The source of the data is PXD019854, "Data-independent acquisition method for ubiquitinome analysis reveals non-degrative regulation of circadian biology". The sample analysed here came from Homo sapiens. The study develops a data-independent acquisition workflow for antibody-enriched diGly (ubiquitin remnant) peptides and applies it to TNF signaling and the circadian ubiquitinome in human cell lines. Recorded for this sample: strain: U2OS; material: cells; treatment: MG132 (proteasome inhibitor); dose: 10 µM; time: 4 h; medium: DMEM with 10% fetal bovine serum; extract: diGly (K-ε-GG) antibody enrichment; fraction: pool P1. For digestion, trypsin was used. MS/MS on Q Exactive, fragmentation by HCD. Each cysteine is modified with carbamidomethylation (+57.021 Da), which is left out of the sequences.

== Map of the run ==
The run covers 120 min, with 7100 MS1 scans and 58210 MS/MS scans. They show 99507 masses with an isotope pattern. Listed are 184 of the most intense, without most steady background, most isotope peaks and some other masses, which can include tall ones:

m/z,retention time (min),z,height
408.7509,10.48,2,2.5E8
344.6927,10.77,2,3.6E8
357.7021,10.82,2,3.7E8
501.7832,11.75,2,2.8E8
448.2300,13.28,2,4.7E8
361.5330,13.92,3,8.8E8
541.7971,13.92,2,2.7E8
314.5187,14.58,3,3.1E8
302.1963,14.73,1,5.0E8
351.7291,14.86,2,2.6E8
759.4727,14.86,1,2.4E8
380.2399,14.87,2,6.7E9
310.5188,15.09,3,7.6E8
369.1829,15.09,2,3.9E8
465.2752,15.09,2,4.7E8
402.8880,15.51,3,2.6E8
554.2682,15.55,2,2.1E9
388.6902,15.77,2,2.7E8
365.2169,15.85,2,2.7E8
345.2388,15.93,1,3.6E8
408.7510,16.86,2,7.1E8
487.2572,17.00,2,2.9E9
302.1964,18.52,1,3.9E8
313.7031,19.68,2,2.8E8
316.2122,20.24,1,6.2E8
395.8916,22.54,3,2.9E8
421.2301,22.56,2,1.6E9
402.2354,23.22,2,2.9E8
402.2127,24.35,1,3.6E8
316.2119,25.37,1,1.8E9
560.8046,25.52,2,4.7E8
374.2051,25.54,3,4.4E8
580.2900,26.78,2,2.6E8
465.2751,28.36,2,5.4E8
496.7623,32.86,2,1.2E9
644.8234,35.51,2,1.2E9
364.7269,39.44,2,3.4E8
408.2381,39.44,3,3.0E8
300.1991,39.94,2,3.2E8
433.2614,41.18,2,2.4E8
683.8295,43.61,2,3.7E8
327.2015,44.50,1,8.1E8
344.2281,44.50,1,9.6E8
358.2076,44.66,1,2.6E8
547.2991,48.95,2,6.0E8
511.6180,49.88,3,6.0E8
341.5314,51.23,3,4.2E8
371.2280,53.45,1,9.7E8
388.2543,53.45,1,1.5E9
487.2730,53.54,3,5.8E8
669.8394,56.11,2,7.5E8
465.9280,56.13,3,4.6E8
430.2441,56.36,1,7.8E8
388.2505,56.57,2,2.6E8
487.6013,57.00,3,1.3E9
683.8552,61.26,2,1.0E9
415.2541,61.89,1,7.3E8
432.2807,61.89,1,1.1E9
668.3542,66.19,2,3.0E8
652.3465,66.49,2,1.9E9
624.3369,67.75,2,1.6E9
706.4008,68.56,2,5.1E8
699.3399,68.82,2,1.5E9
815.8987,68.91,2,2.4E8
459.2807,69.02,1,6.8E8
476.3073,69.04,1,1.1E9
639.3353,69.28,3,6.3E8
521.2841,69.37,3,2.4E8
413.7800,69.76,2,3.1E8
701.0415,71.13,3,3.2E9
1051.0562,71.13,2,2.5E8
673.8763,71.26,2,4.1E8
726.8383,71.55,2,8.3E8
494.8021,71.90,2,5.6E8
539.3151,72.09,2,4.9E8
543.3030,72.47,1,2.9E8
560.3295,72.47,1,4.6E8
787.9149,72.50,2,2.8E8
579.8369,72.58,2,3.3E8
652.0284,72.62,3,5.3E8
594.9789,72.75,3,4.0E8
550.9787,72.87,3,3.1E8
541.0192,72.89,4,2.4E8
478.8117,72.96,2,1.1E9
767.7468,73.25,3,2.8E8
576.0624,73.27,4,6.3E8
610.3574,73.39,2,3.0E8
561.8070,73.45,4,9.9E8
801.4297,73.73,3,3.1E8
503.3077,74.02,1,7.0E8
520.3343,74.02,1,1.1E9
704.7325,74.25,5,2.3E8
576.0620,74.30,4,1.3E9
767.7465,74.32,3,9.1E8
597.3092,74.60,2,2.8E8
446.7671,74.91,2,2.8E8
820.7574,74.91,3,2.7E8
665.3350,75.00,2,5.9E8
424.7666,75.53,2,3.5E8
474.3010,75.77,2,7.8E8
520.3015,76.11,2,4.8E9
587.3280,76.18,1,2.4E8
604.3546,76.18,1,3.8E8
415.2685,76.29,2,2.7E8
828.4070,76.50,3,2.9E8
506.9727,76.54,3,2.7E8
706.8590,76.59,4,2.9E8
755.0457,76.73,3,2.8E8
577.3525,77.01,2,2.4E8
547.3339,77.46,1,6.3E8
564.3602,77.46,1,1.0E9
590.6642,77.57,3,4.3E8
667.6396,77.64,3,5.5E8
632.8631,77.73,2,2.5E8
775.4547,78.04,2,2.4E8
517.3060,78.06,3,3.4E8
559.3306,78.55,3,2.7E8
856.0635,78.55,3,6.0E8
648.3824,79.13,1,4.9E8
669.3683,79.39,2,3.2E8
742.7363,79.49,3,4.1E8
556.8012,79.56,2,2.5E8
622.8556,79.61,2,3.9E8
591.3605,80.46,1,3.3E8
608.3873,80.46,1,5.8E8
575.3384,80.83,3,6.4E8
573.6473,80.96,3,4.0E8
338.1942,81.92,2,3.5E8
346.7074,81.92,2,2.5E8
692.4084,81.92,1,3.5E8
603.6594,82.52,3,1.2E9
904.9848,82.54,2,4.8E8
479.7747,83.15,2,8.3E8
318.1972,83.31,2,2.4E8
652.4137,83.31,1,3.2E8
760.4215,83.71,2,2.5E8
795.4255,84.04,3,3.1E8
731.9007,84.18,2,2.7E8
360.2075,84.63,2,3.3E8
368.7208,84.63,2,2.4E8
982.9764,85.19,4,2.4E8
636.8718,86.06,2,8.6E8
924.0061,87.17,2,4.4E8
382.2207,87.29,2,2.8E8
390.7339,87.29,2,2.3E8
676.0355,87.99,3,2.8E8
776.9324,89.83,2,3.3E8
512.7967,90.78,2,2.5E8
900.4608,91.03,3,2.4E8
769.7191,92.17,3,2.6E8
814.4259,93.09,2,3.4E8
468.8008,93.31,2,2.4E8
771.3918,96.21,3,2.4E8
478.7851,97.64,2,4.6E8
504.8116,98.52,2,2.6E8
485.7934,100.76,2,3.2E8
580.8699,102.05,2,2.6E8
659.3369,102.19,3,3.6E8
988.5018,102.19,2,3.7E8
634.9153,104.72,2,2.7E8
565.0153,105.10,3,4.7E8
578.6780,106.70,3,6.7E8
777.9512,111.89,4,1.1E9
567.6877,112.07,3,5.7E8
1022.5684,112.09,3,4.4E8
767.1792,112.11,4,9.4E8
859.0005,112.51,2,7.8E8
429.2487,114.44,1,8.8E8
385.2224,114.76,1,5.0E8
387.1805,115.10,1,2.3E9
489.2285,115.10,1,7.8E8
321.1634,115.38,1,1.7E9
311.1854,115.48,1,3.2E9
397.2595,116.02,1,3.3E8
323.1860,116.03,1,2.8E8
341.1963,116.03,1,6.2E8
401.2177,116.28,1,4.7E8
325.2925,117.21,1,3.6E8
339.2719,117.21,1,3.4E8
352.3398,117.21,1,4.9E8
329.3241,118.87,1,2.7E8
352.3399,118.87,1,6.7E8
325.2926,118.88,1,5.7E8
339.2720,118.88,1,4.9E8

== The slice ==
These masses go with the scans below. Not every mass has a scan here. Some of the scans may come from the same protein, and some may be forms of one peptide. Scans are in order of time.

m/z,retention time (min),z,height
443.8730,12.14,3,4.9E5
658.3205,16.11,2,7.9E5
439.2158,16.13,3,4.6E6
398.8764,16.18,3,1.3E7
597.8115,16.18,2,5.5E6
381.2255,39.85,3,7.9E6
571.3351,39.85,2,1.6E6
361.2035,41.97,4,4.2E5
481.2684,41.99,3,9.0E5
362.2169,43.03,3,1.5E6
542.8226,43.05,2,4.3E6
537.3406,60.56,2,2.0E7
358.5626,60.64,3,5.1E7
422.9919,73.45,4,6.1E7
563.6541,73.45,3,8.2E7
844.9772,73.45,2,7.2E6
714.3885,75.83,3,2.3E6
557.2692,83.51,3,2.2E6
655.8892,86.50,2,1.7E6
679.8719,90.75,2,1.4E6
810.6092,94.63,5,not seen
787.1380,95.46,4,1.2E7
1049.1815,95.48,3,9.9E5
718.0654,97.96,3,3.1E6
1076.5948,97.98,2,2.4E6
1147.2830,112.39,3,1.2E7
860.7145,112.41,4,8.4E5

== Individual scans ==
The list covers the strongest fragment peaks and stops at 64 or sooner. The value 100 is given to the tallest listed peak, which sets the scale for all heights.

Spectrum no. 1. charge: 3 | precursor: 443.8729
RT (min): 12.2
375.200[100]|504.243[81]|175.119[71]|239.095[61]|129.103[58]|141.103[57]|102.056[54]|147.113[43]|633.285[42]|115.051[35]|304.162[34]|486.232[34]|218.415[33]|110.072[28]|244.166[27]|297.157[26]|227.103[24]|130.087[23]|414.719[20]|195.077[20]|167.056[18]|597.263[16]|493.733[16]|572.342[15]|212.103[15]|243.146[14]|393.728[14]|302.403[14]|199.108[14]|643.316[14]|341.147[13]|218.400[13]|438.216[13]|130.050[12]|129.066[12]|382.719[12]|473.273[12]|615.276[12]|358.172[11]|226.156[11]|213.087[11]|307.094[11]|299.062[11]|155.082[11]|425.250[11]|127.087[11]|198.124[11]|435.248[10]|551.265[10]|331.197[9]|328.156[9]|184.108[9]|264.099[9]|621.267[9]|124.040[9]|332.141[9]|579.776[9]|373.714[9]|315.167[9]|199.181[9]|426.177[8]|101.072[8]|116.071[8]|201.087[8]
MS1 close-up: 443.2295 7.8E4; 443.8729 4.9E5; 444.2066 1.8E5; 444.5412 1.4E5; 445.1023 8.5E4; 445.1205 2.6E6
Ions assigned: 175.119 (y_1); 304.162 (y_2); 375.200 (y_3); 504.243 (y_4); 633.285 (y_5); 438.216 (y_6 2+); 212.103 (b_2); 341.147 (b_3); 358.172 (y_3-NH3); 486.232 (y_4-H2O); 615.276 (y_5-H2O); 195.077 (b_2-NH3); 184.108 (a_2); 102.056 (immonium E)
Possible identities:
1) NPENK[GG]EEAER - firm
Source protein: DnaJ homolog subfamily B member 6 (DNAJB6, O75190) (or a close relative)

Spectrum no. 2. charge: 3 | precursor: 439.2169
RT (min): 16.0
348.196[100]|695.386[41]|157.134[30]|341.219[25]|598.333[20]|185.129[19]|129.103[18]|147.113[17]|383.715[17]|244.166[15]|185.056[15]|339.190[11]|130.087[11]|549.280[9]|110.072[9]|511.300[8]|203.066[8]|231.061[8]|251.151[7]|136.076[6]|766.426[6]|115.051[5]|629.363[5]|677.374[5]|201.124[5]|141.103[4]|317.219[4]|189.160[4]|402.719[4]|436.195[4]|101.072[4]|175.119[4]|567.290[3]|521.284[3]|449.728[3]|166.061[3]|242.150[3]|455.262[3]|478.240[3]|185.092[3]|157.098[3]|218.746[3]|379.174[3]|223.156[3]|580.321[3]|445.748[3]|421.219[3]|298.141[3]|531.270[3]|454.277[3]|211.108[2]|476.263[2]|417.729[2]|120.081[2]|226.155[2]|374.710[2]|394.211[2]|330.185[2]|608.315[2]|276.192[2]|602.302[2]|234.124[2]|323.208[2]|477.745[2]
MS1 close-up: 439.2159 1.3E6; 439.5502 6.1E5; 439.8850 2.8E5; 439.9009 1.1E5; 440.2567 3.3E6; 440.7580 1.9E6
Ions assigned: 147.113 (y_1); 244.166 (y_2); 341.219 (y_3); 455.262 (y_4); 602.302 (y_5); 231.061 (b_2); 129.103 (y_1-H2O); 130.087 (y_1-NH3); 226.155 (y_2-H2O); 323.208 (y_3-H2O); 478.240 (y_7-NH3 2+); 203.066 (a_2); 101.072 (immonium Q)
Possible identities:
1) DDIQK[GG]M[Oxidation]NPPK - firm
Source protein: Myosin-9 (MYH9, P35579) (or a close relative)

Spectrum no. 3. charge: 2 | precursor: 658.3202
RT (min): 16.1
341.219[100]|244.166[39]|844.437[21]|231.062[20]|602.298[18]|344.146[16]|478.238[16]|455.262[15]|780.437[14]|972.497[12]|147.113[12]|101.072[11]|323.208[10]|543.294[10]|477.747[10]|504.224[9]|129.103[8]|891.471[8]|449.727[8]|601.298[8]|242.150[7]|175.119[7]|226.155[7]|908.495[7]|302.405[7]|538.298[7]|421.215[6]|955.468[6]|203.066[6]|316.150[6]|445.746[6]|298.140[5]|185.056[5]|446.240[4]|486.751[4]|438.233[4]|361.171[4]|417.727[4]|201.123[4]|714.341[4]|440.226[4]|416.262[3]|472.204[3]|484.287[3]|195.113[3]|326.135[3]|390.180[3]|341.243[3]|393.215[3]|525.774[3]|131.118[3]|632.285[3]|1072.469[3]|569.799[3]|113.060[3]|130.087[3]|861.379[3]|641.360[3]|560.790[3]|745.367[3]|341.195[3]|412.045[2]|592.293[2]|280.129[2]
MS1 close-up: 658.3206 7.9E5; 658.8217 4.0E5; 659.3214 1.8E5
The same neutral mass as scan 2, at another charge and at about the same time. Recurring here: scan 2's b_2, y_1, y_2, y_3, y_4 and y_5.
Ions assigned: 147.113 (y_1); 244.166 (y_2); 341.219 (y_3); 455.262 (y_4); 602.298 (y_5); 844.437 (y_6); 972.497 (y_7); 486.751 (y_7 2+); 543.294 (y_8 2+); 231.062 (b_2); 344.146 (b_3); 472.204 (b_4); 714.341 (b_5); 861.379 (b_6); 1072.469 (b_8); 129.103 (y_1-H2O); 130.087 (y_1-NH3); 226.155 (y_2-H2O); 323.208 (y_3-H2O); 438.233 (y_4-NH3); 538.298 (y_5-CH4SO); 780.437 (y_6-CH4SO); 908.495 (y_7-CH4SO); 955.468 (y_7-NH3); 478.238 (y_7-NH3 2+); 592.293 (y_9-NH3 2+); 326.135 (b_3-H2O); 203.066 (a_2); 316.150 (a_3); 195.113 (internal PP); 242.150 (internal IQ); 390.180 (internal K[GG]M[Oxidation]); 484.287 (internal IQK[GG]); 504.224 (internal K[GG]M[Oxidation]N); 632.285 (internal QK[GG]M[Oxidation]N); 101.072 (immonium Q)
Possible identities:
1) DDIQK[GG]M[Oxidation]NPPK - firm
Source protein: Myosin-9 (MYH9, P35579) (or a close relative)

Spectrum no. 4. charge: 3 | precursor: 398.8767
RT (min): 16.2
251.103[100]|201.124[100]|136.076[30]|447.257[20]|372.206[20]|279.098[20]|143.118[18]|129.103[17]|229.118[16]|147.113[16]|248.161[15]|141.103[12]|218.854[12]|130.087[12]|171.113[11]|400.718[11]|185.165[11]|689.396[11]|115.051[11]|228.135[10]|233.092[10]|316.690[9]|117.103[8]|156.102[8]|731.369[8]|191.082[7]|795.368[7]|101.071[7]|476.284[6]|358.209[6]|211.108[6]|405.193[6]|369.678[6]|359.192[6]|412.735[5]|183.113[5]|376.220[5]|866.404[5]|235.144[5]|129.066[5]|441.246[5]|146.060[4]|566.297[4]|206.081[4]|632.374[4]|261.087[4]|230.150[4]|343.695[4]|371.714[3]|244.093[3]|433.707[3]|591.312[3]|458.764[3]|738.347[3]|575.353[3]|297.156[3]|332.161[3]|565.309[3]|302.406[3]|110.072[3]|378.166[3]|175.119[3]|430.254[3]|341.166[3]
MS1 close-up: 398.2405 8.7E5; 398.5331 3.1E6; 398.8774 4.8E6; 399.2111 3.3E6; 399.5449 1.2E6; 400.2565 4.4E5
Ions assigned: 147.113 (y_1); 248.161 (y_2); 376.220 (y_3); 447.257 (y_4); 689.396 (y_5); 458.764 (y_7 2+); 279.098 (b_2); 378.166 (b_3); 129.103 (y_1-H2O); 130.087 (y_1-NH3); 230.150 (y_2-H2O); 358.209 (y_3-H2O); 359.192 (y_3-NH3); 400.718 (y_6-NH3 2+); 261.087 (b_2-H2O); 251.103 (a_2); 101.071 (immonium Q); 136.076 (immonium Y)
Possible identities:
1) DYVQK[GG]AQTK - firm
Source protein: Myosin-9 (MYH9, P35579) (or a close relative)

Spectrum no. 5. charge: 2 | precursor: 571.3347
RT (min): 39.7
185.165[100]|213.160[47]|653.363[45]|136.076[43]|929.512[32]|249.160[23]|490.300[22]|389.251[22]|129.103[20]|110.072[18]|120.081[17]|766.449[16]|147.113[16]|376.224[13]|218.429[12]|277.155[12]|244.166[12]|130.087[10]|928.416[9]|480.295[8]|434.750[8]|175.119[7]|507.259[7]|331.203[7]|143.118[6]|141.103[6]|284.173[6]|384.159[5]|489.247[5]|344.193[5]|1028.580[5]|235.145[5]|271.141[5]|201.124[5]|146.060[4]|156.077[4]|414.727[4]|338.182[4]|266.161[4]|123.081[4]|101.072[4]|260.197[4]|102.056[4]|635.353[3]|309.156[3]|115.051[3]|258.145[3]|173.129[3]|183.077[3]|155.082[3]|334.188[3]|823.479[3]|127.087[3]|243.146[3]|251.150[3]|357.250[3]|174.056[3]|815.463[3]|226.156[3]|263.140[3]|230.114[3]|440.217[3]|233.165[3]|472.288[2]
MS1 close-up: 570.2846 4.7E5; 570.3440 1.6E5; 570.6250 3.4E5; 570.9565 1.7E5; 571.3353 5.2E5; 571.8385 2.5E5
Ions assigned: 147.113 (y_1); 389.251 (y_2); 490.300 (y_3); 653.363 (y_4); 766.449 (y_5); 929.512 (y_6); 1028.580 (y_7); 213.160 (b_2); 376.224 (b_3); 129.103 (y_1-H2O); 130.087 (y_1-NH3); 472.288 (y_3-H2O); 635.353 (y_4-H2O); 185.165 (a_2); 235.145 (internal VY-CO); 249.160 (internal YL-CO); 263.140 (internal VY); 277.155 (internal YL); 344.193 (internal TK[GG]); 440.217 (internal YLY); 489.247 (internal YTK[GG]-H2O); 507.259 (internal YTK[GG]); 136.076 (immonium Y)
Possible identities:
1) IVYLYTK[GG]K - firm
Source protein: Large ribosomal subunit protein eL34 (RPL34, P49207)

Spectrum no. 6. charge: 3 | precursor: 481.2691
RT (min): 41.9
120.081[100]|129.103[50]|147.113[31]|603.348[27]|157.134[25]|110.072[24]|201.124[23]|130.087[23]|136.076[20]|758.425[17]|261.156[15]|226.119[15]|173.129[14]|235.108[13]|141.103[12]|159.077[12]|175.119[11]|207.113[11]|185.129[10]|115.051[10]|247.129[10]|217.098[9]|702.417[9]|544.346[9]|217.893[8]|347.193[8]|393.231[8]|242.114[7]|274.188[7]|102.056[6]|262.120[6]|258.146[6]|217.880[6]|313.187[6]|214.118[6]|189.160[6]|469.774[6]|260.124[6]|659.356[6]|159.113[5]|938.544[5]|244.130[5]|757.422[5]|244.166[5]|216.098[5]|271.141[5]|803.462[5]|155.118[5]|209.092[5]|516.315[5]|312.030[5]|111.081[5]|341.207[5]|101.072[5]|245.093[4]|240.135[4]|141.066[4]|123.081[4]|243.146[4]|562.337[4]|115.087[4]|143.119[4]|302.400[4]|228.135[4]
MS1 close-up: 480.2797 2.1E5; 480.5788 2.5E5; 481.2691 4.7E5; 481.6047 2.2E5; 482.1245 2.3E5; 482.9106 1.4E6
Ions assigned: 147.113 (y_1); 261.156 (y_2); 244.166 (y_4 2+); 544.346 (y_5); 341.207 (y_6 2+); 938.544 (y_9); 469.774 (y_9 2+); 262.120 (b_2); 129.103 (y_1-H2O); 130.087 (y_1-NH3); 243.146 (y_2-H2O); 244.130 (y_2-NH3); 245.093 (b_2-NH3); 240.135 (internal SLG-H2O); 258.146 (internal SLG); 110.072 (immonium H); 120.081 (immonium F)
Possible identities:
1) FNK[GG]SLGHGLINK - firm
Source protein: WD repeat-containing protein 36 (WDR36, Q8NI36)

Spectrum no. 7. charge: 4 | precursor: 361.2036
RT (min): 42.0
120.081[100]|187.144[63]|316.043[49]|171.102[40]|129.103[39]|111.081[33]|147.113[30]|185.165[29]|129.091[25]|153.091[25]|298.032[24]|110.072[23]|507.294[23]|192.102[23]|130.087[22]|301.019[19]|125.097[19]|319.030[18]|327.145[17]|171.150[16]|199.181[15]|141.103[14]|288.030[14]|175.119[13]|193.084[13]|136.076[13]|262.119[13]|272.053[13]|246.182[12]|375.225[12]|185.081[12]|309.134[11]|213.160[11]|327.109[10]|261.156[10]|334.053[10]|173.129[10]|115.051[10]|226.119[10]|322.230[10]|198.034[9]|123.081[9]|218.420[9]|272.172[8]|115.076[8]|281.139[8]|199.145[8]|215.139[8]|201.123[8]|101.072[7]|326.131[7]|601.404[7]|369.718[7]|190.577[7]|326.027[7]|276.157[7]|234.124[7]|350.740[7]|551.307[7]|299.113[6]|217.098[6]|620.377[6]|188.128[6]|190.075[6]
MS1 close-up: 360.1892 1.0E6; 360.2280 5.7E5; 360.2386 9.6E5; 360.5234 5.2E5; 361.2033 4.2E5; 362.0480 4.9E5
The same neutral mass as scan 6, at another charge and at about the same time. Shared peaks include scan 6's b_2, y_1 and y_2.
Ions assigned: 147.113 (y_1); 261.156 (y_2); 369.718 (y_7 2+); 262.119 (b_2); 129.103 (y_1-H2O); 130.087 (y_1-NH3); 234.124 (a_2); 110.072 (immonium H); 120.081 (immonium F)
Possible identities:
1) FNK[GG]SLGHGLINK - good
Source protein: WD repeat-containing protein 36 (WDR36, Q8NI36)

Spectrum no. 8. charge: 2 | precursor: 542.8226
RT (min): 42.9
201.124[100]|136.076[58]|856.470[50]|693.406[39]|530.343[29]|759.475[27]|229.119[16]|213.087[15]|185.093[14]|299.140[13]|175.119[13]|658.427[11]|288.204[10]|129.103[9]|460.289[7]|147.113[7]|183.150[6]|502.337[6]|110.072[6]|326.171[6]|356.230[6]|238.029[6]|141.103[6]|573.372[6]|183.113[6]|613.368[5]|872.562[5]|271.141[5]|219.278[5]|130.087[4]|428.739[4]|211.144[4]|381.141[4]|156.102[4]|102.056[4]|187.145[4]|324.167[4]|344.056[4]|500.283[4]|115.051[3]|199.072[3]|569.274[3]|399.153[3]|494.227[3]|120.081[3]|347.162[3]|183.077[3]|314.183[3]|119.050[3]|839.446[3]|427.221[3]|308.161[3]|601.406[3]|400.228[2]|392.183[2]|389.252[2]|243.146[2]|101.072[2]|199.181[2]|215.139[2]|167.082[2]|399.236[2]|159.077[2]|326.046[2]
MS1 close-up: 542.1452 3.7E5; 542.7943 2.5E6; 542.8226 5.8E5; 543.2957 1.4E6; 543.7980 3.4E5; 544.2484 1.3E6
Ions assigned: 147.113 (y_1); 502.337 (y_3); 601.406 (y_4); 658.427 (y_5); 759.475 (y_6); 872.562 (y_7); 213.087 (b_2); 326.171 (b_3); 427.221 (b_4); 129.103 (y_1-H2O); 130.087 (y_1-NH3); 308.161 (b_3-H2O); 185.093 (a_2)
Possible identities:
1) DPITGVK[GG]LK - firm
Source protein: Kelch repeat and BTB domain-containing protein 6 (KBTBD6, Q86V97) (or a close relative)

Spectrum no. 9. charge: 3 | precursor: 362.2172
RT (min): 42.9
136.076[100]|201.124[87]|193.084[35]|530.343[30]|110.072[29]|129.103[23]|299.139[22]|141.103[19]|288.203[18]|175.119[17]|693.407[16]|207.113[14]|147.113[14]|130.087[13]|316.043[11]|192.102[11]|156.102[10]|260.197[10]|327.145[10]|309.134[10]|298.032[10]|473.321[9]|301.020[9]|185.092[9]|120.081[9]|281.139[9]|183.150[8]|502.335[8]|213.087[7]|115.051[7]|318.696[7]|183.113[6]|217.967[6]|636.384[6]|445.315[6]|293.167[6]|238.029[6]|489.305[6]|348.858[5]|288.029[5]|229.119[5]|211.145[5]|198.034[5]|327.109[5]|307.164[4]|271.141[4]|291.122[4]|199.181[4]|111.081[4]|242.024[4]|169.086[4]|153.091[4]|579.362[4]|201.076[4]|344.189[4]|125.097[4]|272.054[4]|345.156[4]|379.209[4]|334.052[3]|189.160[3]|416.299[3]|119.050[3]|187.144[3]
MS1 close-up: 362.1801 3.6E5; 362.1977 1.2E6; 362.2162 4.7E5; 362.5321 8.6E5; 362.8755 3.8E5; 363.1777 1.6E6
Same neutral mass as scan 8, in a different charge state and at about the same time. The peaks in common include that scan's b_2, y_1 and y_3.
Ions assigned: 147.113 (y_1); 260.197 (y_2); 502.335 (y_3); 213.087 (b_2); 129.103 (y_1-H2O); 130.087 (y_1-NH3); 185.092 (a_2)
Possible identities:
1) DPITGVK[GG]LK - good
Source protein: Kelch repeat and BTB domain-containing protein 6 (KBTBD6, Q86V97) (or a close relative)

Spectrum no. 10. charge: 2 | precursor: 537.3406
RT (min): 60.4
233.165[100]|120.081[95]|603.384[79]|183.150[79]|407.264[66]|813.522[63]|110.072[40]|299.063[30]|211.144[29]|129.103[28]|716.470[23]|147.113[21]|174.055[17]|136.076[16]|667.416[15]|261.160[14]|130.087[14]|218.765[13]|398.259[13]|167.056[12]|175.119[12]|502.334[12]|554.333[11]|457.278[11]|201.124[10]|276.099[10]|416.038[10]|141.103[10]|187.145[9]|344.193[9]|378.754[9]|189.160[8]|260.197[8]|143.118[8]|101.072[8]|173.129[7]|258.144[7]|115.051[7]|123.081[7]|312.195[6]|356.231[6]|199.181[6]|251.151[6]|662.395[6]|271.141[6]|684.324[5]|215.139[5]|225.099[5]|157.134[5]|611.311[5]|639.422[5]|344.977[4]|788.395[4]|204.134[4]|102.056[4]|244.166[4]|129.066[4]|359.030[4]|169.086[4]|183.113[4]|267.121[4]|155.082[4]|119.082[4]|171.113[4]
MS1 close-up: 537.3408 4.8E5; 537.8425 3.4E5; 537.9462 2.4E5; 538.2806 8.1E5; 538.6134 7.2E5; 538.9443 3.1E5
Ions assigned: 147.113 (y_1); 260.197 (y_2); 502.334 (y_3); 603.384 (y_4); 716.470 (y_5); 813.522 (y_6); 407.264 (y_6 2+); 261.160 (b_2); 129.103 (y_1-H2O); 130.087 (y_1-NH3); 398.259 (y_6-H2O 2+); 554.333 (b_5-H2O); 233.165 (a_2); 183.150 (internal IP-CO); 187.145 (internal IT-CO); 211.144 (internal IP); 215.139 (internal IT); 312.195 (internal PIT); 344.193 (internal TK[GG]); 356.231 (internal K[GG]L); 457.278 (internal ITK[GG]); 667.416 (internal PITK[GG]L); 120.081 (immonium F)
Possible identities:
1) FIPITK[GG]LK - good
Source protein: Protein YIF1B (YIF1B, Q5BJH7)

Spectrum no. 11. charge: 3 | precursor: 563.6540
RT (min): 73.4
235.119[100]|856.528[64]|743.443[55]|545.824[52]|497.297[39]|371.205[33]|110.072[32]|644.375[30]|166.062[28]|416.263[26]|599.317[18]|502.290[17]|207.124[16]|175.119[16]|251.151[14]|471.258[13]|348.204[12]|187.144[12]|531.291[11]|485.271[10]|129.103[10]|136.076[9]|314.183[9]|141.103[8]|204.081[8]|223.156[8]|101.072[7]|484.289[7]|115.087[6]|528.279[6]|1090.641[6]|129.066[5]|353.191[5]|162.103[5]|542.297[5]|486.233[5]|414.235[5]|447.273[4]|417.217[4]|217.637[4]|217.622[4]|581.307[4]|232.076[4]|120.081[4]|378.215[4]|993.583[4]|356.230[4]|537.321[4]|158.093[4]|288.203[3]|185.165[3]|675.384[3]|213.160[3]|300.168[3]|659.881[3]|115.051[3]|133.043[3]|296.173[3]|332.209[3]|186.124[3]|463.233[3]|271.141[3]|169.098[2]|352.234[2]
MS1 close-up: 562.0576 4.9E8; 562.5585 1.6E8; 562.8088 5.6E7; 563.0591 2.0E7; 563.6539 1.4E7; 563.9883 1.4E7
Ions assigned: 175.119 (y_1); 288.203 (y_2); 416.263 (y_3); 531.291 (y_4); 644.375 (y_5); 743.443 (y_6); 856.528 (y_7); 993.583 (y_8); 497.297 (y_8 2+); 1090.641 (y_9); 545.824 (y_9 2+); 659.881 (y_11 2+); 129.066 (b_2); 371.205 (b_3); 484.289 (b_4); 599.317 (b_5); 417.217 (b_7 2+); 158.093 (y_1-NH3); 353.191 (b_3-H2O); 581.307 (b_5-H2O); 101.072 (a_2); 185.165 (internal LV-CO); 207.124 (internal PH-CO); 213.160 (internal LV); 223.156 (internal HL-CO); 235.119 (internal PH); 251.151 (internal HL); 300.168 (internal GK[GG]); 348.204 (internal PHL); 356.230 (internal K[GG]L); 447.273 (internal PHLV); 463.233 (internal LDPH); 471.258 (internal K[GG]LD); 528.279 (internal GK[GG]LD); 675.384 (internal PHLVLD); 110.072 (immonium H)
Possible identities:
1) AGK[GG]LDPHLVLDQLR - firm
Source protein: Myosin-9 (MYH9, P35579) (or a close relative)

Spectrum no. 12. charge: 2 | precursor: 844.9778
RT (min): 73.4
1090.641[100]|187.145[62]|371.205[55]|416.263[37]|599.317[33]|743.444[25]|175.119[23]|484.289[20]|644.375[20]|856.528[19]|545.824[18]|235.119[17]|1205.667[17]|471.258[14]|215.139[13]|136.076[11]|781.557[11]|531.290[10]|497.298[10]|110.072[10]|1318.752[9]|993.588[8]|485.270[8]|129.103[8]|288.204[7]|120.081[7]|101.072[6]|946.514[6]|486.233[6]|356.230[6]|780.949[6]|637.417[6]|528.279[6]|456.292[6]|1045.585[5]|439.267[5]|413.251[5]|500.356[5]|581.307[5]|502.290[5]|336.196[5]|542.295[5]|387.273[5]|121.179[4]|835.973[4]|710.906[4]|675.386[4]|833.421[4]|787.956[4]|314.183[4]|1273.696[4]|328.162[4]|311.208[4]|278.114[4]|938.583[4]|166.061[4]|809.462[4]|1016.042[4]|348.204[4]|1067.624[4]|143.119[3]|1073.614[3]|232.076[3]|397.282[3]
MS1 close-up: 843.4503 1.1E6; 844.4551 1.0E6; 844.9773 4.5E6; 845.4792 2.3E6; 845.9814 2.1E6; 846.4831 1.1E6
Same neutral mass as scan 11, at another charge and at about the same time. Shared peaks include that scan's y_4, y_5, y_6, y_7, y_8, y_8 2+, y_9 and y_9 2+.
Ions assigned: 175.119 (y_1); 288.204 (y_2); 416.263 (y_3); 531.290 (y_4); 644.375 (y_5); 743.444 (y_6); 856.528 (y_7); 993.588 (y_8); 497.298 (y_8 2+); 1090.641 (y_9); 545.824 (y_9 2+); 1205.667 (y_10); 1318.752 (y_11); 780.949 (y_12 2+); 809.462 (y_13 2+); 371.205 (b_3); 484.289 (b_4); 599.317 (b_5); 833.421 (b_7); 946.514 (b_8); 1045.585 (b_9); 1273.696 (b_11); 1073.614 (y_9-NH3); 581.307 (b_5-H2O); 101.072 (a_2); 456.292 (a_4); 835.973 (parent-H2O 2+); 235.119 (internal PH); 348.204 (internal PHL); 356.230 (internal K[GG]L); 413.251 (internal GK[GG]L); 471.258 (internal K[GG]LD); 528.279 (internal GK[GG]LD); 675.386 (internal PHLVLD); 110.072 (immonium H)
Possible identities:
1) AGK[GG]LDPHLVLDQLR - firm
Source protein: Myosin-9 (MYH9, P35579) (or a close relative)

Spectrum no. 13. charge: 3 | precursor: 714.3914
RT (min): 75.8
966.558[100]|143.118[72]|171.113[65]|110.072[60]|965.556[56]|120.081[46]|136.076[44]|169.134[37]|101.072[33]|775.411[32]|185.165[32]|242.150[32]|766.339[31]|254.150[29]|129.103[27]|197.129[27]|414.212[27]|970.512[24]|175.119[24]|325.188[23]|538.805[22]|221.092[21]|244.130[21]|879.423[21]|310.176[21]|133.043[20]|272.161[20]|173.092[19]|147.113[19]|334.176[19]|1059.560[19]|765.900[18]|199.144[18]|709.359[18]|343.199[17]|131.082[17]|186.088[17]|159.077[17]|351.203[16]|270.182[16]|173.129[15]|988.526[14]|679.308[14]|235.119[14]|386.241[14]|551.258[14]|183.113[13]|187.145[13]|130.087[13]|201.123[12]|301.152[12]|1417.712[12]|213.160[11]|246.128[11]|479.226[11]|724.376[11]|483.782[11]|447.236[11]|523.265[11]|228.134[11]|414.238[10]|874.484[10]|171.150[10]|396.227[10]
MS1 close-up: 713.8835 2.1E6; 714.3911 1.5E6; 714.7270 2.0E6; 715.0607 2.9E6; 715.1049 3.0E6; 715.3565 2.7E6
Ions assigned: 147.113 (y_1); 310.176 (y_2); 447.236 (y_3); 775.411 (y_7); 874.484 (y_8); 988.526 (y_9); 1059.560 (y_10); 171.113 (b_2); 272.161 (b_3); 343.199 (b_4); 414.238 (b_5); 129.103 (y_1-H2O); 130.087 (y_1-NH3); 970.512 (y_9-H2O); 254.150 (b_3-H2O); 325.188 (b_4-H2O); 396.227 (b_5-H2O); 143.118 (a_2); 386.241 (a_5); 242.150 (internal AAV); 244.130 (internal TAA); 270.182 (internal AVV); 414.212 (internal LHY); 110.072 (immonium H); 136.076 (immonium Y)
Possible identities:
1) GITAAVVINGSVANVGGTLHYK - good
Source protein: Acyl-coenzyme A thioesterase 2, mitochondrial (ACOT2, P49753)

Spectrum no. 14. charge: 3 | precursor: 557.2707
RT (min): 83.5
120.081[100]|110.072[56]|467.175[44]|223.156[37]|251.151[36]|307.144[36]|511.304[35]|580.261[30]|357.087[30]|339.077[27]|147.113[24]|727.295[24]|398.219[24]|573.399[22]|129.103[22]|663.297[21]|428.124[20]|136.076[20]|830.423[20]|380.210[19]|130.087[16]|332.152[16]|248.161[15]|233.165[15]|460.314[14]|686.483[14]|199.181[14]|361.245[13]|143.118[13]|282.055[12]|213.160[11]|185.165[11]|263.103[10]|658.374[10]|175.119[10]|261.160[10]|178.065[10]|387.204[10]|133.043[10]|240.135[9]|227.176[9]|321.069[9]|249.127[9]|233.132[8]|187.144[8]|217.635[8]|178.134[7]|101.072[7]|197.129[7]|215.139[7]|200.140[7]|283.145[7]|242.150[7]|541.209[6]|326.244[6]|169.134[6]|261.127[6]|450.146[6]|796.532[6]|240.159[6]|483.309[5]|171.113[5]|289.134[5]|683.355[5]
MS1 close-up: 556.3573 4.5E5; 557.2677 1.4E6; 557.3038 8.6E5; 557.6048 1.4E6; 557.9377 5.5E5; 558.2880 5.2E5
Ions assigned: 147.113 (y_1); 307.144 (y_2); 467.175 (y_3); 580.261 (y_4); 727.295 (y_5); 251.151 (b_2); 398.219 (b_3); 511.304 (b_4); 658.374 (b_5); 387.204 (b_6 2+); 830.423 (b_7); 129.103 (y_1-H2O); 130.087 (y_1-NH3); 289.134 (y_2-H2O); 450.146 (y_3-NH3); 663.297 (y_5-CH4SO); 380.210 (b_3-H2O); 223.156 (a_2); 483.309 (a_4); 143.118 (internal GL-CO); 171.113 (internal GL); 233.132 (internal LM[Oxidation]-CO); 233.165 (internal IF-CO); 261.127 (internal LM[Oxidation]); 261.160 (internal IF); 263.103 (internal FD); 321.069 (internal CC); 110.072 (immonium H); 120.081 (immonium F); 133.043 (immonium C(cam))
Possible identities:
1) HIFLFDGLM[Oxidation]ICCK - firm
Source protein: Son of sevenless homolog 1 (SOS1, Q07889)

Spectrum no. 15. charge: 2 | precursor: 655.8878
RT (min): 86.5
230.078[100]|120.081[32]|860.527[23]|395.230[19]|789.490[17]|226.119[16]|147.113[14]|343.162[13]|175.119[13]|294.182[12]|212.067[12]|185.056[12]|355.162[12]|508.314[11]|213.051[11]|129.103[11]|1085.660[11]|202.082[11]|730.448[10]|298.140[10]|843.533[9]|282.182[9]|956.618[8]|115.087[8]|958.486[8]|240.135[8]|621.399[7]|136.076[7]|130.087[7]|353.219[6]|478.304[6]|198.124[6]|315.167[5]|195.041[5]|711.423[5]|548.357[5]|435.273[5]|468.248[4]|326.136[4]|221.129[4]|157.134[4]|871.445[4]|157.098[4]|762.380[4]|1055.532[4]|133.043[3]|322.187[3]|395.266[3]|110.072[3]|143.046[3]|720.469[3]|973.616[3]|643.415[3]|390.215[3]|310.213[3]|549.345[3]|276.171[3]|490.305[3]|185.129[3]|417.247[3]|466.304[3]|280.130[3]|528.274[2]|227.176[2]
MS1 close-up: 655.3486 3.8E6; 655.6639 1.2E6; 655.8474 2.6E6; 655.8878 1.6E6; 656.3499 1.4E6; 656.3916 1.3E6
Ions assigned: 175.119 (y_1); 417.247 (y_3); 643.415 (y_5); 730.448 (y_6); 843.533 (y_7); 956.618 (y_8); 1085.660 (y_9); 226.119 (b_2); 355.162 (b_3); 468.248 (b_4); 198.124 (a_2)
Possible identities:
1) PQELLSLIIER - tentative
2) PQELLSLLIER - tentative
Source protein: Son of sevenless homolog 1 (SOS1, Q07889) (or a close relative)

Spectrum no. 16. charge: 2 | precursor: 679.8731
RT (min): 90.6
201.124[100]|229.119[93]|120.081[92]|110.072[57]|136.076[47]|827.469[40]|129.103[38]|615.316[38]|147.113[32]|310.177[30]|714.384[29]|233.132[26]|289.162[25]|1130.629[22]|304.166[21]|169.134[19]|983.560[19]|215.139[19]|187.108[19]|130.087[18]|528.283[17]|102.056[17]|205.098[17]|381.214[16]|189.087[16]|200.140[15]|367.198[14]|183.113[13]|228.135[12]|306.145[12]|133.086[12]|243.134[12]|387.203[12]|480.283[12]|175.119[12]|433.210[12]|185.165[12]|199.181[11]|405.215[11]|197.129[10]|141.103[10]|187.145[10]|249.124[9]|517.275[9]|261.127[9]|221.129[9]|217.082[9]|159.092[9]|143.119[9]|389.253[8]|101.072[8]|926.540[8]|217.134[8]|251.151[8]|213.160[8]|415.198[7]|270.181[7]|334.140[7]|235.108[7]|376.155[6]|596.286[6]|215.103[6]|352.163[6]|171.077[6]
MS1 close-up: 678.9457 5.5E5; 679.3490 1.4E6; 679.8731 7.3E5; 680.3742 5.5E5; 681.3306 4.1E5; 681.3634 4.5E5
Ions assigned: 147.113 (y_1); 310.177 (y_2); 381.214 (y_3); 528.283 (y_4); 615.316 (y_5); 714.384 (y_6); 827.469 (y_7); 926.540 (y_8); 983.560 (y_9); 1130.629 (y_10); 229.119 (b_2); 433.210 (b_4); 129.103 (y_1-H2O); 130.087 (y_1-NH3); 415.198 (b_4-H2O); 201.124 (a_2); 405.215 (a_4); 185.165 (internal VL-CO); 187.108 (internal VS); 205.098 (internal FG); 213.160 (internal VL); 235.108 (internal SF); 270.181 (internal GVL); 304.166 (internal FGV); 306.145 (internal SFA); 334.140 (internal EFG); 102.056 (immonium E); 120.081 (immonium F); 136.076 (immonium Y)
Possible identities:
1) VEFGVLVSFAYK - firm
Source protein: Valine--tRNA ligase (VARS1, P26640)

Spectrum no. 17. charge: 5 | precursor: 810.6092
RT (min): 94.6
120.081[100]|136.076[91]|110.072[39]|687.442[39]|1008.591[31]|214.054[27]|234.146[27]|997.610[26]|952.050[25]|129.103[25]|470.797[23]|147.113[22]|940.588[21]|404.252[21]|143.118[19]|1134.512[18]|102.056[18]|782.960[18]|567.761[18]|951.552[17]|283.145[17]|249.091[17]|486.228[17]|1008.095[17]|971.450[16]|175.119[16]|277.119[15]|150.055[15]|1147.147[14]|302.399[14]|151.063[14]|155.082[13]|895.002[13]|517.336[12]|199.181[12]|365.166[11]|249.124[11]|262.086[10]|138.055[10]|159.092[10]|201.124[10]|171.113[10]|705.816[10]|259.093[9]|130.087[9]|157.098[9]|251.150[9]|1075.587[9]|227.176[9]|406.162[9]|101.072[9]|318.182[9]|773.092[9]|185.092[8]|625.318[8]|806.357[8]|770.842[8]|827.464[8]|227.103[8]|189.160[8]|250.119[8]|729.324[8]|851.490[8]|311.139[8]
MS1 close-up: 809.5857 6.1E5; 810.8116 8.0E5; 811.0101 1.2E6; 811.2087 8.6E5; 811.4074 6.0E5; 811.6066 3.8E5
Ions assigned: 147.113 (y_1); 234.146 (y_2); 404.252 (y_4); 517.336 (y_5); 687.442 (y_7); 940.588 (y_10); 470.797 (y_10 2+); 997.610 (y_11); 782.960 (y_15 2+); 851.490 (y_16 2+); 895.002 (y_17 2+); 951.552 (y_18 2+); 1008.095 (y_19 2+); 249.091 (b_2); 729.324 (b_6); 365.166 (b_6 2+); 971.450 (b_8); 486.228 (b_8 2+); 1134.512 (b_9); 567.761 (b_9 2+); 705.816 (b_11 2+); 129.103 (y_1-H2O); 130.087 (y_1-NH3); 185.092 (b_2-CH4SO); 143.118 (internal GL-CO); 155.082 (internal GP); 157.098 (internal GV); 171.113 (internal GL); 199.181 (internal LL-CO); 201.124 (internal LS); 227.103 (internal PE); 227.176 (internal LL); 249.124 (internal FE-CO); 251.150 (internal LH); 259.093 (internal EE); 262.086 (internal M[Oxidation]N); 277.119 (internal FE); 283.145 (internal YF-CO); 311.139 (internal YF); 406.162 (internal FEE); 102.056 (immonium E); 110.072 (immonium H); 120.081 (immonium F); 136.076 (immonium Y); 952.050 (y_18 2+ M+1); 1008.591 (y_19 2+ M+1)
Possible identities:
1) TM[Oxidation]ETLHLEYFEEAM[Oxidation]NYLLSHPEVK[GG]GPGVGLLGISK - firm
Source protein: Acyl-coenzyme A thioesterase 2, mitochondrial (ACOT2, P49753)

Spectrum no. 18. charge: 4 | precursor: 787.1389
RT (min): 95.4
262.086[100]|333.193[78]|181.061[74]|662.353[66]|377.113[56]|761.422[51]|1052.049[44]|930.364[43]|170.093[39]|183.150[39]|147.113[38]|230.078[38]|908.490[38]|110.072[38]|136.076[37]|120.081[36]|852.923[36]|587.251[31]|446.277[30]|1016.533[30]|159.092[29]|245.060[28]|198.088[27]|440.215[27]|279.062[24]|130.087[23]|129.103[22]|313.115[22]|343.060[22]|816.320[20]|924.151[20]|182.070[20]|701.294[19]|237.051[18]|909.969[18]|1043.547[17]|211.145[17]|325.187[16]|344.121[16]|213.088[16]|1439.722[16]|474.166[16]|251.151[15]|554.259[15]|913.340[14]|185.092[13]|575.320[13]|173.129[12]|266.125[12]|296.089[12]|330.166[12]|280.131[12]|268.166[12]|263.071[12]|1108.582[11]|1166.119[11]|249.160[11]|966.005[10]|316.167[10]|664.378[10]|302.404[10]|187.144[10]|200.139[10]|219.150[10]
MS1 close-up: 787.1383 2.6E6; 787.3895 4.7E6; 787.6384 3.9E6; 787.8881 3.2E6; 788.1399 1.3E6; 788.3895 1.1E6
Ions assigned: 147.113 (y_1); 333.193 (y_2); 446.277 (y_3); 575.320 (y_4); 662.353 (y_5); 761.422 (y_6); 908.490 (y_7); 1439.722 (y_11); 852.923 (y_13 2+); 966.005 (y_15 2+); 1016.533 (y_16 2+); 1052.049 (y_17 2+); 1108.582 (y_18 2+); 262.086 (b_2); 377.113 (b_3); 474.166 (b_4); 587.251 (b_5); 701.294 (b_6); 816.320 (b_7); 930.364 (b_8); 129.103 (y_1-H2O); 130.087 (y_1-NH3); 316.167 (y_2-NH3); 198.088 (b_2-CH4SO); 245.060 (b_2-NH3); 313.115 (b_3-CH4SO); 913.340 (b_8-NH3); 183.150 (internal PL-CO); 185.092 (internal DP-CO); 211.145 (internal PL); 213.088 (internal DP); 230.078 (internal ND); 251.151 (internal LH); 263.071 (internal M[Oxidation]D); 266.125 (internal HQ); 325.187 (internal PLN); 330.166 (internal SEL); 344.121 (internal NDN); 440.215 (internal DPLN); 554.259 (internal PLNDN); 110.072 (immonium H); 120.081 (immonium F); 159.092 (immonium W)
Possible identities:
1) NM[Oxidation]DPLNDNIATLLHQSSDK[GG]FVSELWK - firm
Source protein: Myosin-9 (MYH9, P35579)

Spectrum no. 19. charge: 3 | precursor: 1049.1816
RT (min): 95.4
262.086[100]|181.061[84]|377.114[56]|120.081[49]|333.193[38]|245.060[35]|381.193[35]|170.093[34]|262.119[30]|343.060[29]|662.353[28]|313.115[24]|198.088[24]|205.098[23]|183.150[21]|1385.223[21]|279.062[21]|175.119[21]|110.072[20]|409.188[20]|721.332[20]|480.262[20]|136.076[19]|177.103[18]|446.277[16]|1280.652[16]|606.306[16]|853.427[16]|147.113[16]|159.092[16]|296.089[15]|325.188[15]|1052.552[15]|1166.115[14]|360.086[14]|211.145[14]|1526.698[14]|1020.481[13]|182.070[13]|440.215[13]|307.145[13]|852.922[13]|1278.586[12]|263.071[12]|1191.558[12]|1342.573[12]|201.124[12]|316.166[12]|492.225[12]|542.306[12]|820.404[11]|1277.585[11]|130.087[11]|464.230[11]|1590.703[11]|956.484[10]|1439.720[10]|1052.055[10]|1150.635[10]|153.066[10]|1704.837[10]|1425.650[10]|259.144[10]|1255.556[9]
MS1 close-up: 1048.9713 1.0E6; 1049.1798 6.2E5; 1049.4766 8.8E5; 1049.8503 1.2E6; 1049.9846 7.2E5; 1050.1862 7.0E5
Same neutral mass as scan 18, in a different charge state and at about the same time. Shared peaks include that scan's b_3, y_1, y_2, y_3, y_5, y_11, y_13 2+ and y_17 2+.
Ions assigned: 147.113 (y_1); 333.193 (y_2); 446.277 (y_3); 662.353 (y_5); 1150.635 (y_8); 1439.720 (y_11); 1704.837 (y_13); 852.922 (y_13 2+); 1052.055 (y_17 2+); 1385.223 (y_23 2+); 262.086 (b_2); 377.114 (b_3); 130.087 (y_1-NH3); 316.166 (y_2-NH3); 198.088 (b_2-CH4SO); 245.060 (b_2-NH3); 313.115 (b_3-CH4SO); 360.086 (b_3-NH3); 325.188 (internal PLN); 440.215 (internal DPLN); 110.072 (immonium H); 120.081 (immonium F); 159.092 (immonium W); 853.427 (y_13 2+ M+1); 1052.552 (y_17 2+ M+1)
Possible identities:
1) NM[Oxidation]DPLNDNIATLLHQSSDK[GG]FVSELWK - good
Source protein: Myosin-9 (MYH9, P35579)

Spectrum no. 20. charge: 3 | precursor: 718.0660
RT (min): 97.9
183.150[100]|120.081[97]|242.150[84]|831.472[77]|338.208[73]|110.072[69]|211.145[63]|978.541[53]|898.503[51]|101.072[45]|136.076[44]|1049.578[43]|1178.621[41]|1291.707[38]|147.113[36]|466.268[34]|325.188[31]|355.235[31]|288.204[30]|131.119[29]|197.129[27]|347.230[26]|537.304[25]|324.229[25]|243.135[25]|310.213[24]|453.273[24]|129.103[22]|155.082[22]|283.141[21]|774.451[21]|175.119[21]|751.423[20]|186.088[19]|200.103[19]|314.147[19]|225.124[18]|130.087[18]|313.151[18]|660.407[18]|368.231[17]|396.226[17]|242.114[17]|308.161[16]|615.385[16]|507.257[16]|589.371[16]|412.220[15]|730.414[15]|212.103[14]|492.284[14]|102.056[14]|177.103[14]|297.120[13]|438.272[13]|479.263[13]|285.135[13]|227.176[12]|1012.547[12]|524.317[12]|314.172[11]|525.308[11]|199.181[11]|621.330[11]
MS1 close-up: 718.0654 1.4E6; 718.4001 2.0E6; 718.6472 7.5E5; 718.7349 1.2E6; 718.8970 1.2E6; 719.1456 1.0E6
Ions assigned: 147.113 (y_1); 347.230 (y_3); 589.371 (y_4); 660.407 (y_5); 774.451 (y_6); 831.472 (y_7); 978.541 (y_8); 1049.578 (y_9); 1178.621 (y_10); 1291.707 (y_11); 751.423 (y_13 2+); 225.124 (b_2); 338.208 (b_3); 466.268 (b_4); 537.304 (b_5); 129.103 (y_1-H2O); 130.087 (y_1-NH3); 197.129 (a_2); 310.213 (a_3); 438.272 (a_4); 283.141 (internal ANP); 314.147 (internal QAN); 314.172 (internal LEA); 324.229 (internal PIL); 325.188 (internal NPI); 355.235 (internal LLQ); 396.226 (internal ANPI); 453.273 (internal PILE); 101.072 (immonium Q); 102.056 (immonium E); 120.081 (immonium F)
Possible identities:
1) [Gln->pyro-Glu]-QLLQANPILEAFGNAK[GG]TVK - firm
Source protein: Myosin-9 (MYH9, P35579) (or a close relative)

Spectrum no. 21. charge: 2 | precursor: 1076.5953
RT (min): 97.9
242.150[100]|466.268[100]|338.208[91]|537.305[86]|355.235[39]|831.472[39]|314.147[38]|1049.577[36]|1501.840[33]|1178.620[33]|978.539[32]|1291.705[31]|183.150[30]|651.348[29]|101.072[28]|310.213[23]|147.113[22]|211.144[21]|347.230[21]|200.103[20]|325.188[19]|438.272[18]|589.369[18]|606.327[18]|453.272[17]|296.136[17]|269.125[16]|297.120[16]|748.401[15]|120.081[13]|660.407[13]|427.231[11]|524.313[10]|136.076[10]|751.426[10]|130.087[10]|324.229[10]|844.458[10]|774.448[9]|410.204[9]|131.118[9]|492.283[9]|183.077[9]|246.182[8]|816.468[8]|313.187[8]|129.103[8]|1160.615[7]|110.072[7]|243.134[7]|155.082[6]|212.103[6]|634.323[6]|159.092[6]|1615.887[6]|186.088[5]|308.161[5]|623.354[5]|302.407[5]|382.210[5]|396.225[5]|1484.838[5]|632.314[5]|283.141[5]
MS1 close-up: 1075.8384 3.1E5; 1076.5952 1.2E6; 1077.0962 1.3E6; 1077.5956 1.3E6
Same neutral mass as scan 20, in a different charge state and at about the same time. Shared peaks include that scan's y_5, y_6, y_7, y_8, y_9, y_10, y_11 and y_13 2+.
Ions assigned: 147.113 (y_1); 246.182 (y_2); 347.230 (y_3); 589.369 (y_4); 660.407 (y_5); 774.448 (y_6); 831.472 (y_7); 978.539 (y_8); 1049.577 (y_9); 1178.620 (y_10); 1291.705 (y_11); 1501.840 (y_13); 751.426 (y_13 2+); 1615.887 (y_14); 338.208 (b_3); 466.268 (b_4); 537.305 (b_5); 651.348 (b_6); 748.401 (b_7); 129.103 (y_1-H2O); 130.087 (y_1-NH3); 1160.615 (y_10-H2O); 634.323 (b_6-NH3); 844.458 (b_8-NH3); 310.213 (a_3); 438.272 (a_4); 623.354 (a_6); 183.150 (internal PI-CO); 186.088 (internal AN); 200.103 (internal QA); 211.144 (internal PI); 212.103 (internal NP); 242.150 (internal LQ); 243.134 (internal LE); 283.141 (internal ANP); 313.187 (internal LQA); 314.147 (internal QAN); 324.229 (internal PIL); 325.188 (internal NPI); 355.235 (internal LLQ); 396.225 (internal ANPI); 427.231 (internal LQAN); 453.272 (internal PILE); 524.313 (internal PILEA); 101.072 (immonium Q); 120.081 (immonium F)
Possible identities:
1) [Gln->pyro-Glu]-QLLQANPILEAFGNAK[GG]TVK - firm
Source protein: Myosin-9 (MYH9, P35579) (or a close relative)

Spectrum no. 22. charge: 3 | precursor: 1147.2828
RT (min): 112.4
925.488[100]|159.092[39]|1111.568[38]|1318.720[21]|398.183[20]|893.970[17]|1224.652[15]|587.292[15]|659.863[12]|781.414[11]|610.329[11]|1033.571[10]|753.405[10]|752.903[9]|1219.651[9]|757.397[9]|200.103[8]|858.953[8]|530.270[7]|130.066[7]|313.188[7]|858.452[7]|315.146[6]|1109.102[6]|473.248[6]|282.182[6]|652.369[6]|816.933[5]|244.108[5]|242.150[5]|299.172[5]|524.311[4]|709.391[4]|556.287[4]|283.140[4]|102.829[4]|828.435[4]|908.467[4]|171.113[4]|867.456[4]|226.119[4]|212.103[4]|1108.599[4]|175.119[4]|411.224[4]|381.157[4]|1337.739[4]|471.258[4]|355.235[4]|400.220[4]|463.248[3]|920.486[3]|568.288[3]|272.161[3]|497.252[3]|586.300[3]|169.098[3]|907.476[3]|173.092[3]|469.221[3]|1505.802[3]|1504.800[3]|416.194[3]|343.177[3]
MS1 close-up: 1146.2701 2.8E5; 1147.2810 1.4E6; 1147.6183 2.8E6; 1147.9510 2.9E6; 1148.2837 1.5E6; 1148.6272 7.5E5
Ions assigned: 175.119 (y_1); 473.248 (y_5); 530.270 (y_6); 587.292 (y_7); 757.397 (y_9); 828.435 (y_10); 925.488 (y_11); 463.248 (y_11 2+); 1111.568 (y_12); 556.287 (y_12 2+); 1224.652 (y_13); 1337.739 (y_14); 282.182 (b_3); 524.311 (b_5); 652.369 (b_6); 709.391 (b_7); 920.486 (b_10); 1033.571 (b_11); 1219.651 (b_12); 1318.720 (b_13); 1504.800 (b_14); 907.476 (y_11-H2O); 908.467 (y_11-NH3); 169.098 (internal PA); 171.113 (internal GL); 173.092 (internal AT); 200.103 (internal AQ); 212.103 (internal GPG); 226.119 (internal PAG); 242.150 (internal QL); 244.108 (internal WG); 272.161 (internal TAV); 283.140 (internal QGP); 299.172 (internal VAQ); 313.188 (internal AQL); 315.146 (internal WGA); 343.177 (internal VWG); 355.235 (internal QLL); 411.224 (internal PALE); 416.194 (internal WGAT); 159.092 (immonium W); 1505.802 (b_14 M+1)
Possible identities:
1) LPALEQGPGGLWVWGATAVAQLLWPAGLGGPGGSR - good
Source protein: Valine--tRNA ligase (VARS1, P26640)

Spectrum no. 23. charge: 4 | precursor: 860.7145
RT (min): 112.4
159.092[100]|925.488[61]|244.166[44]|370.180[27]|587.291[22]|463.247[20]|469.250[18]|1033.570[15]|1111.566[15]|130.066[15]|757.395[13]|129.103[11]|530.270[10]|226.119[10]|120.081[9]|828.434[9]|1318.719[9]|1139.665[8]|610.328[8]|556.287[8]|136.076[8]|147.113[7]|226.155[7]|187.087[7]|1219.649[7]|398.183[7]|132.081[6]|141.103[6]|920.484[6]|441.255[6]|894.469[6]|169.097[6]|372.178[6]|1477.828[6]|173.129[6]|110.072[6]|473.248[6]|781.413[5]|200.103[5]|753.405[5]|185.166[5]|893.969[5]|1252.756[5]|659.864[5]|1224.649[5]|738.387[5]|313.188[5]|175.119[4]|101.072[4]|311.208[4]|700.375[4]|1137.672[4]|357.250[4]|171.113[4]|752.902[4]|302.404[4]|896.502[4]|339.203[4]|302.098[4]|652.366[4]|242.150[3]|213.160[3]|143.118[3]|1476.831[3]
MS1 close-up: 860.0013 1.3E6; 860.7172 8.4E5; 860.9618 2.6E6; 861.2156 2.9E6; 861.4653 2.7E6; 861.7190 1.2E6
Same neutral mass as scan 22, at another charge and at about the same time. Recurring here: scan 22's y_7, y_9, y_10, y_11, y_11 2+, y_12, y_12 2+ and y_13.
Ions assigned: 175.119 (y_1); 473.248 (y_5); 530.270 (y_6); 587.291 (y_7); 700.375 (y_8); 757.395 (y_9); 828.434 (y_10); 925.488 (y_11); 463.247 (y_11 2+); 1111.566 (y_12); 556.287 (y_12 2+); 1224.649 (y_13); 652.366 (b_6); 920.484 (b_10); 1033.570 (b_11); 1219.649 (b_12); 1318.719 (b_13); 141.103 (internal PA-CO); 143.118 (internal GL-CO); 169.097 (internal PA); 171.113 (internal GL); 200.103 (internal AQ); 226.119 (internal PAG); 242.150 (internal QL); 313.188 (internal AQL); 339.203 (internal PAGL); 101.072 (immonium Q); 159.092 (immonium W)
Possible identities:
1) LPALEQGPGGLWVWGATAVAQLLWPAGLGGPGGSR - good
Source protein: Valine--tRNA ligase (VARS1, P26640)

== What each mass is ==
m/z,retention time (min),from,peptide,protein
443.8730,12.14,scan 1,NPENK[GG]EEAER,DNAJB6 (or a close relative)
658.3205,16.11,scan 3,DDIQK[GG]M[Oxidation]NPPK,MYH9 (or a close relative)
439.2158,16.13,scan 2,DDIQK[GG]M[Oxidation]NPPK,MYH9 (or a close relative)
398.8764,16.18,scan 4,DYVQK[GG]AQTK,MYH9 (or a close relative)
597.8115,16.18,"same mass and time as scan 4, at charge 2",DYVQK[GG]AQTK,MYH9 (or a close relative)
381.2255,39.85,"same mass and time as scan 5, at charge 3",IVYLYTK[GG]K,RPL34
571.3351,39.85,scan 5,IVYLYTK[GG]K,RPL34
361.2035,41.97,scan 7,FNK[GG]SLGHGLINK,WDR36
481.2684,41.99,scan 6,FNK[GG]SLGHGLINK,WDR36
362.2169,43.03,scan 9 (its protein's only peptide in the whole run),DPITGVK[GG]LK,KBTBD6 (or a close relative) (rests on one peptide)
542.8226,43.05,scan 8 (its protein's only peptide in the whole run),DPITGVK[GG]LK,KBTBD6 (or a close relative) (rests on one peptide)
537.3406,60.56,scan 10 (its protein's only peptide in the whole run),FIPITK[GG]LK,YIF1B (rests on one peptide)
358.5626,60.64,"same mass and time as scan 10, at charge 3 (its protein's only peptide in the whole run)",FIPITK[GG]LK,YIF1B (rests on one peptide)
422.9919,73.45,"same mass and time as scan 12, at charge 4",AGK[GG]LDPHLVLDQLR,MYH9 (or a close relative)
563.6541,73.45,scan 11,AGK[GG]LDPHLVLDQLR,MYH9 (or a close relative)
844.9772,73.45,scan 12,AGK[GG]LDPHLVLDQLR,MYH9 (or a close relative)
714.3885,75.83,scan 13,GITAAVVINGSVANVGGTLHYK,ACOT2
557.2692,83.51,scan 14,HIFLFDGLM[Oxidation]ICCK,SOS1
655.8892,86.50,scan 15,PQELLSLIIER (I or L uncertain),SOS1 (or a close relative)
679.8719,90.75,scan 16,VEFGVLVSFAYK,VARS1
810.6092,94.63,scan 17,TM[Oxidation]ETLHLEYFEEAM[Oxidation]NYLLSHPEVK[GG]GPGVGLLGISK,ACOT2
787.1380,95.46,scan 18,NM[Oxidation]DPLNDNIATLLHQSSDK[GG]FVSELWK,MYH9
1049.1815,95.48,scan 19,NM[Oxidation]DPLNDNIATLLHQSSDK[GG]FVSELWK,MYH9
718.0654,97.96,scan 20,[Gln->pyro-Glu]-QLLQANPILEAFGNAK[GG]TVK,MYH9 (or a close relative)
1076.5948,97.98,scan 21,[Gln->pyro-Glu]-QLLQANPILEAFGNAK[GG]TVK,MYH9 (or a close relative)
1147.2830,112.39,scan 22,LPALEQGPGGLWVWGATAVAQLLWPAGLGGPGGSR,VARS1
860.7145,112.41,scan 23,LPALEQGPGGLWVWGATAVAQLLWPAGLGGPGGSR,VARS1

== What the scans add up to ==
- Scans 2, 3, 4, 11, 12, 18, 19, 20 and 21: 5 peptides of Myosin-9 (MYH9, P35579). These scans cover residues 70-79, 210-228, 399-407, 588-613 and 680-693 of its 1960 residues. 4 of the peptides could also come from a close relative.
- Scans 13 and 17: 2 peptides of Acyl-coenzyme A thioesterase 2, mitochondrial (ACOT2, P49753). These scans cover residues 261-295 and 309-330 of its 483 residues.
- Scans 14 and 15: 2 peptides of Son of sevenless homolog 1 (SOS1, Q07889). These scans cover residues 460-472 and 637-647 of its 1333 residues. 1 of the peptides could also come from a close relative.
- Scans 16, 22 and 23: 2 peptides of Valine--tRNA ligase (VARS1, P26640). These scans cover residues 57-91 and 510-521 of its 1264 residues.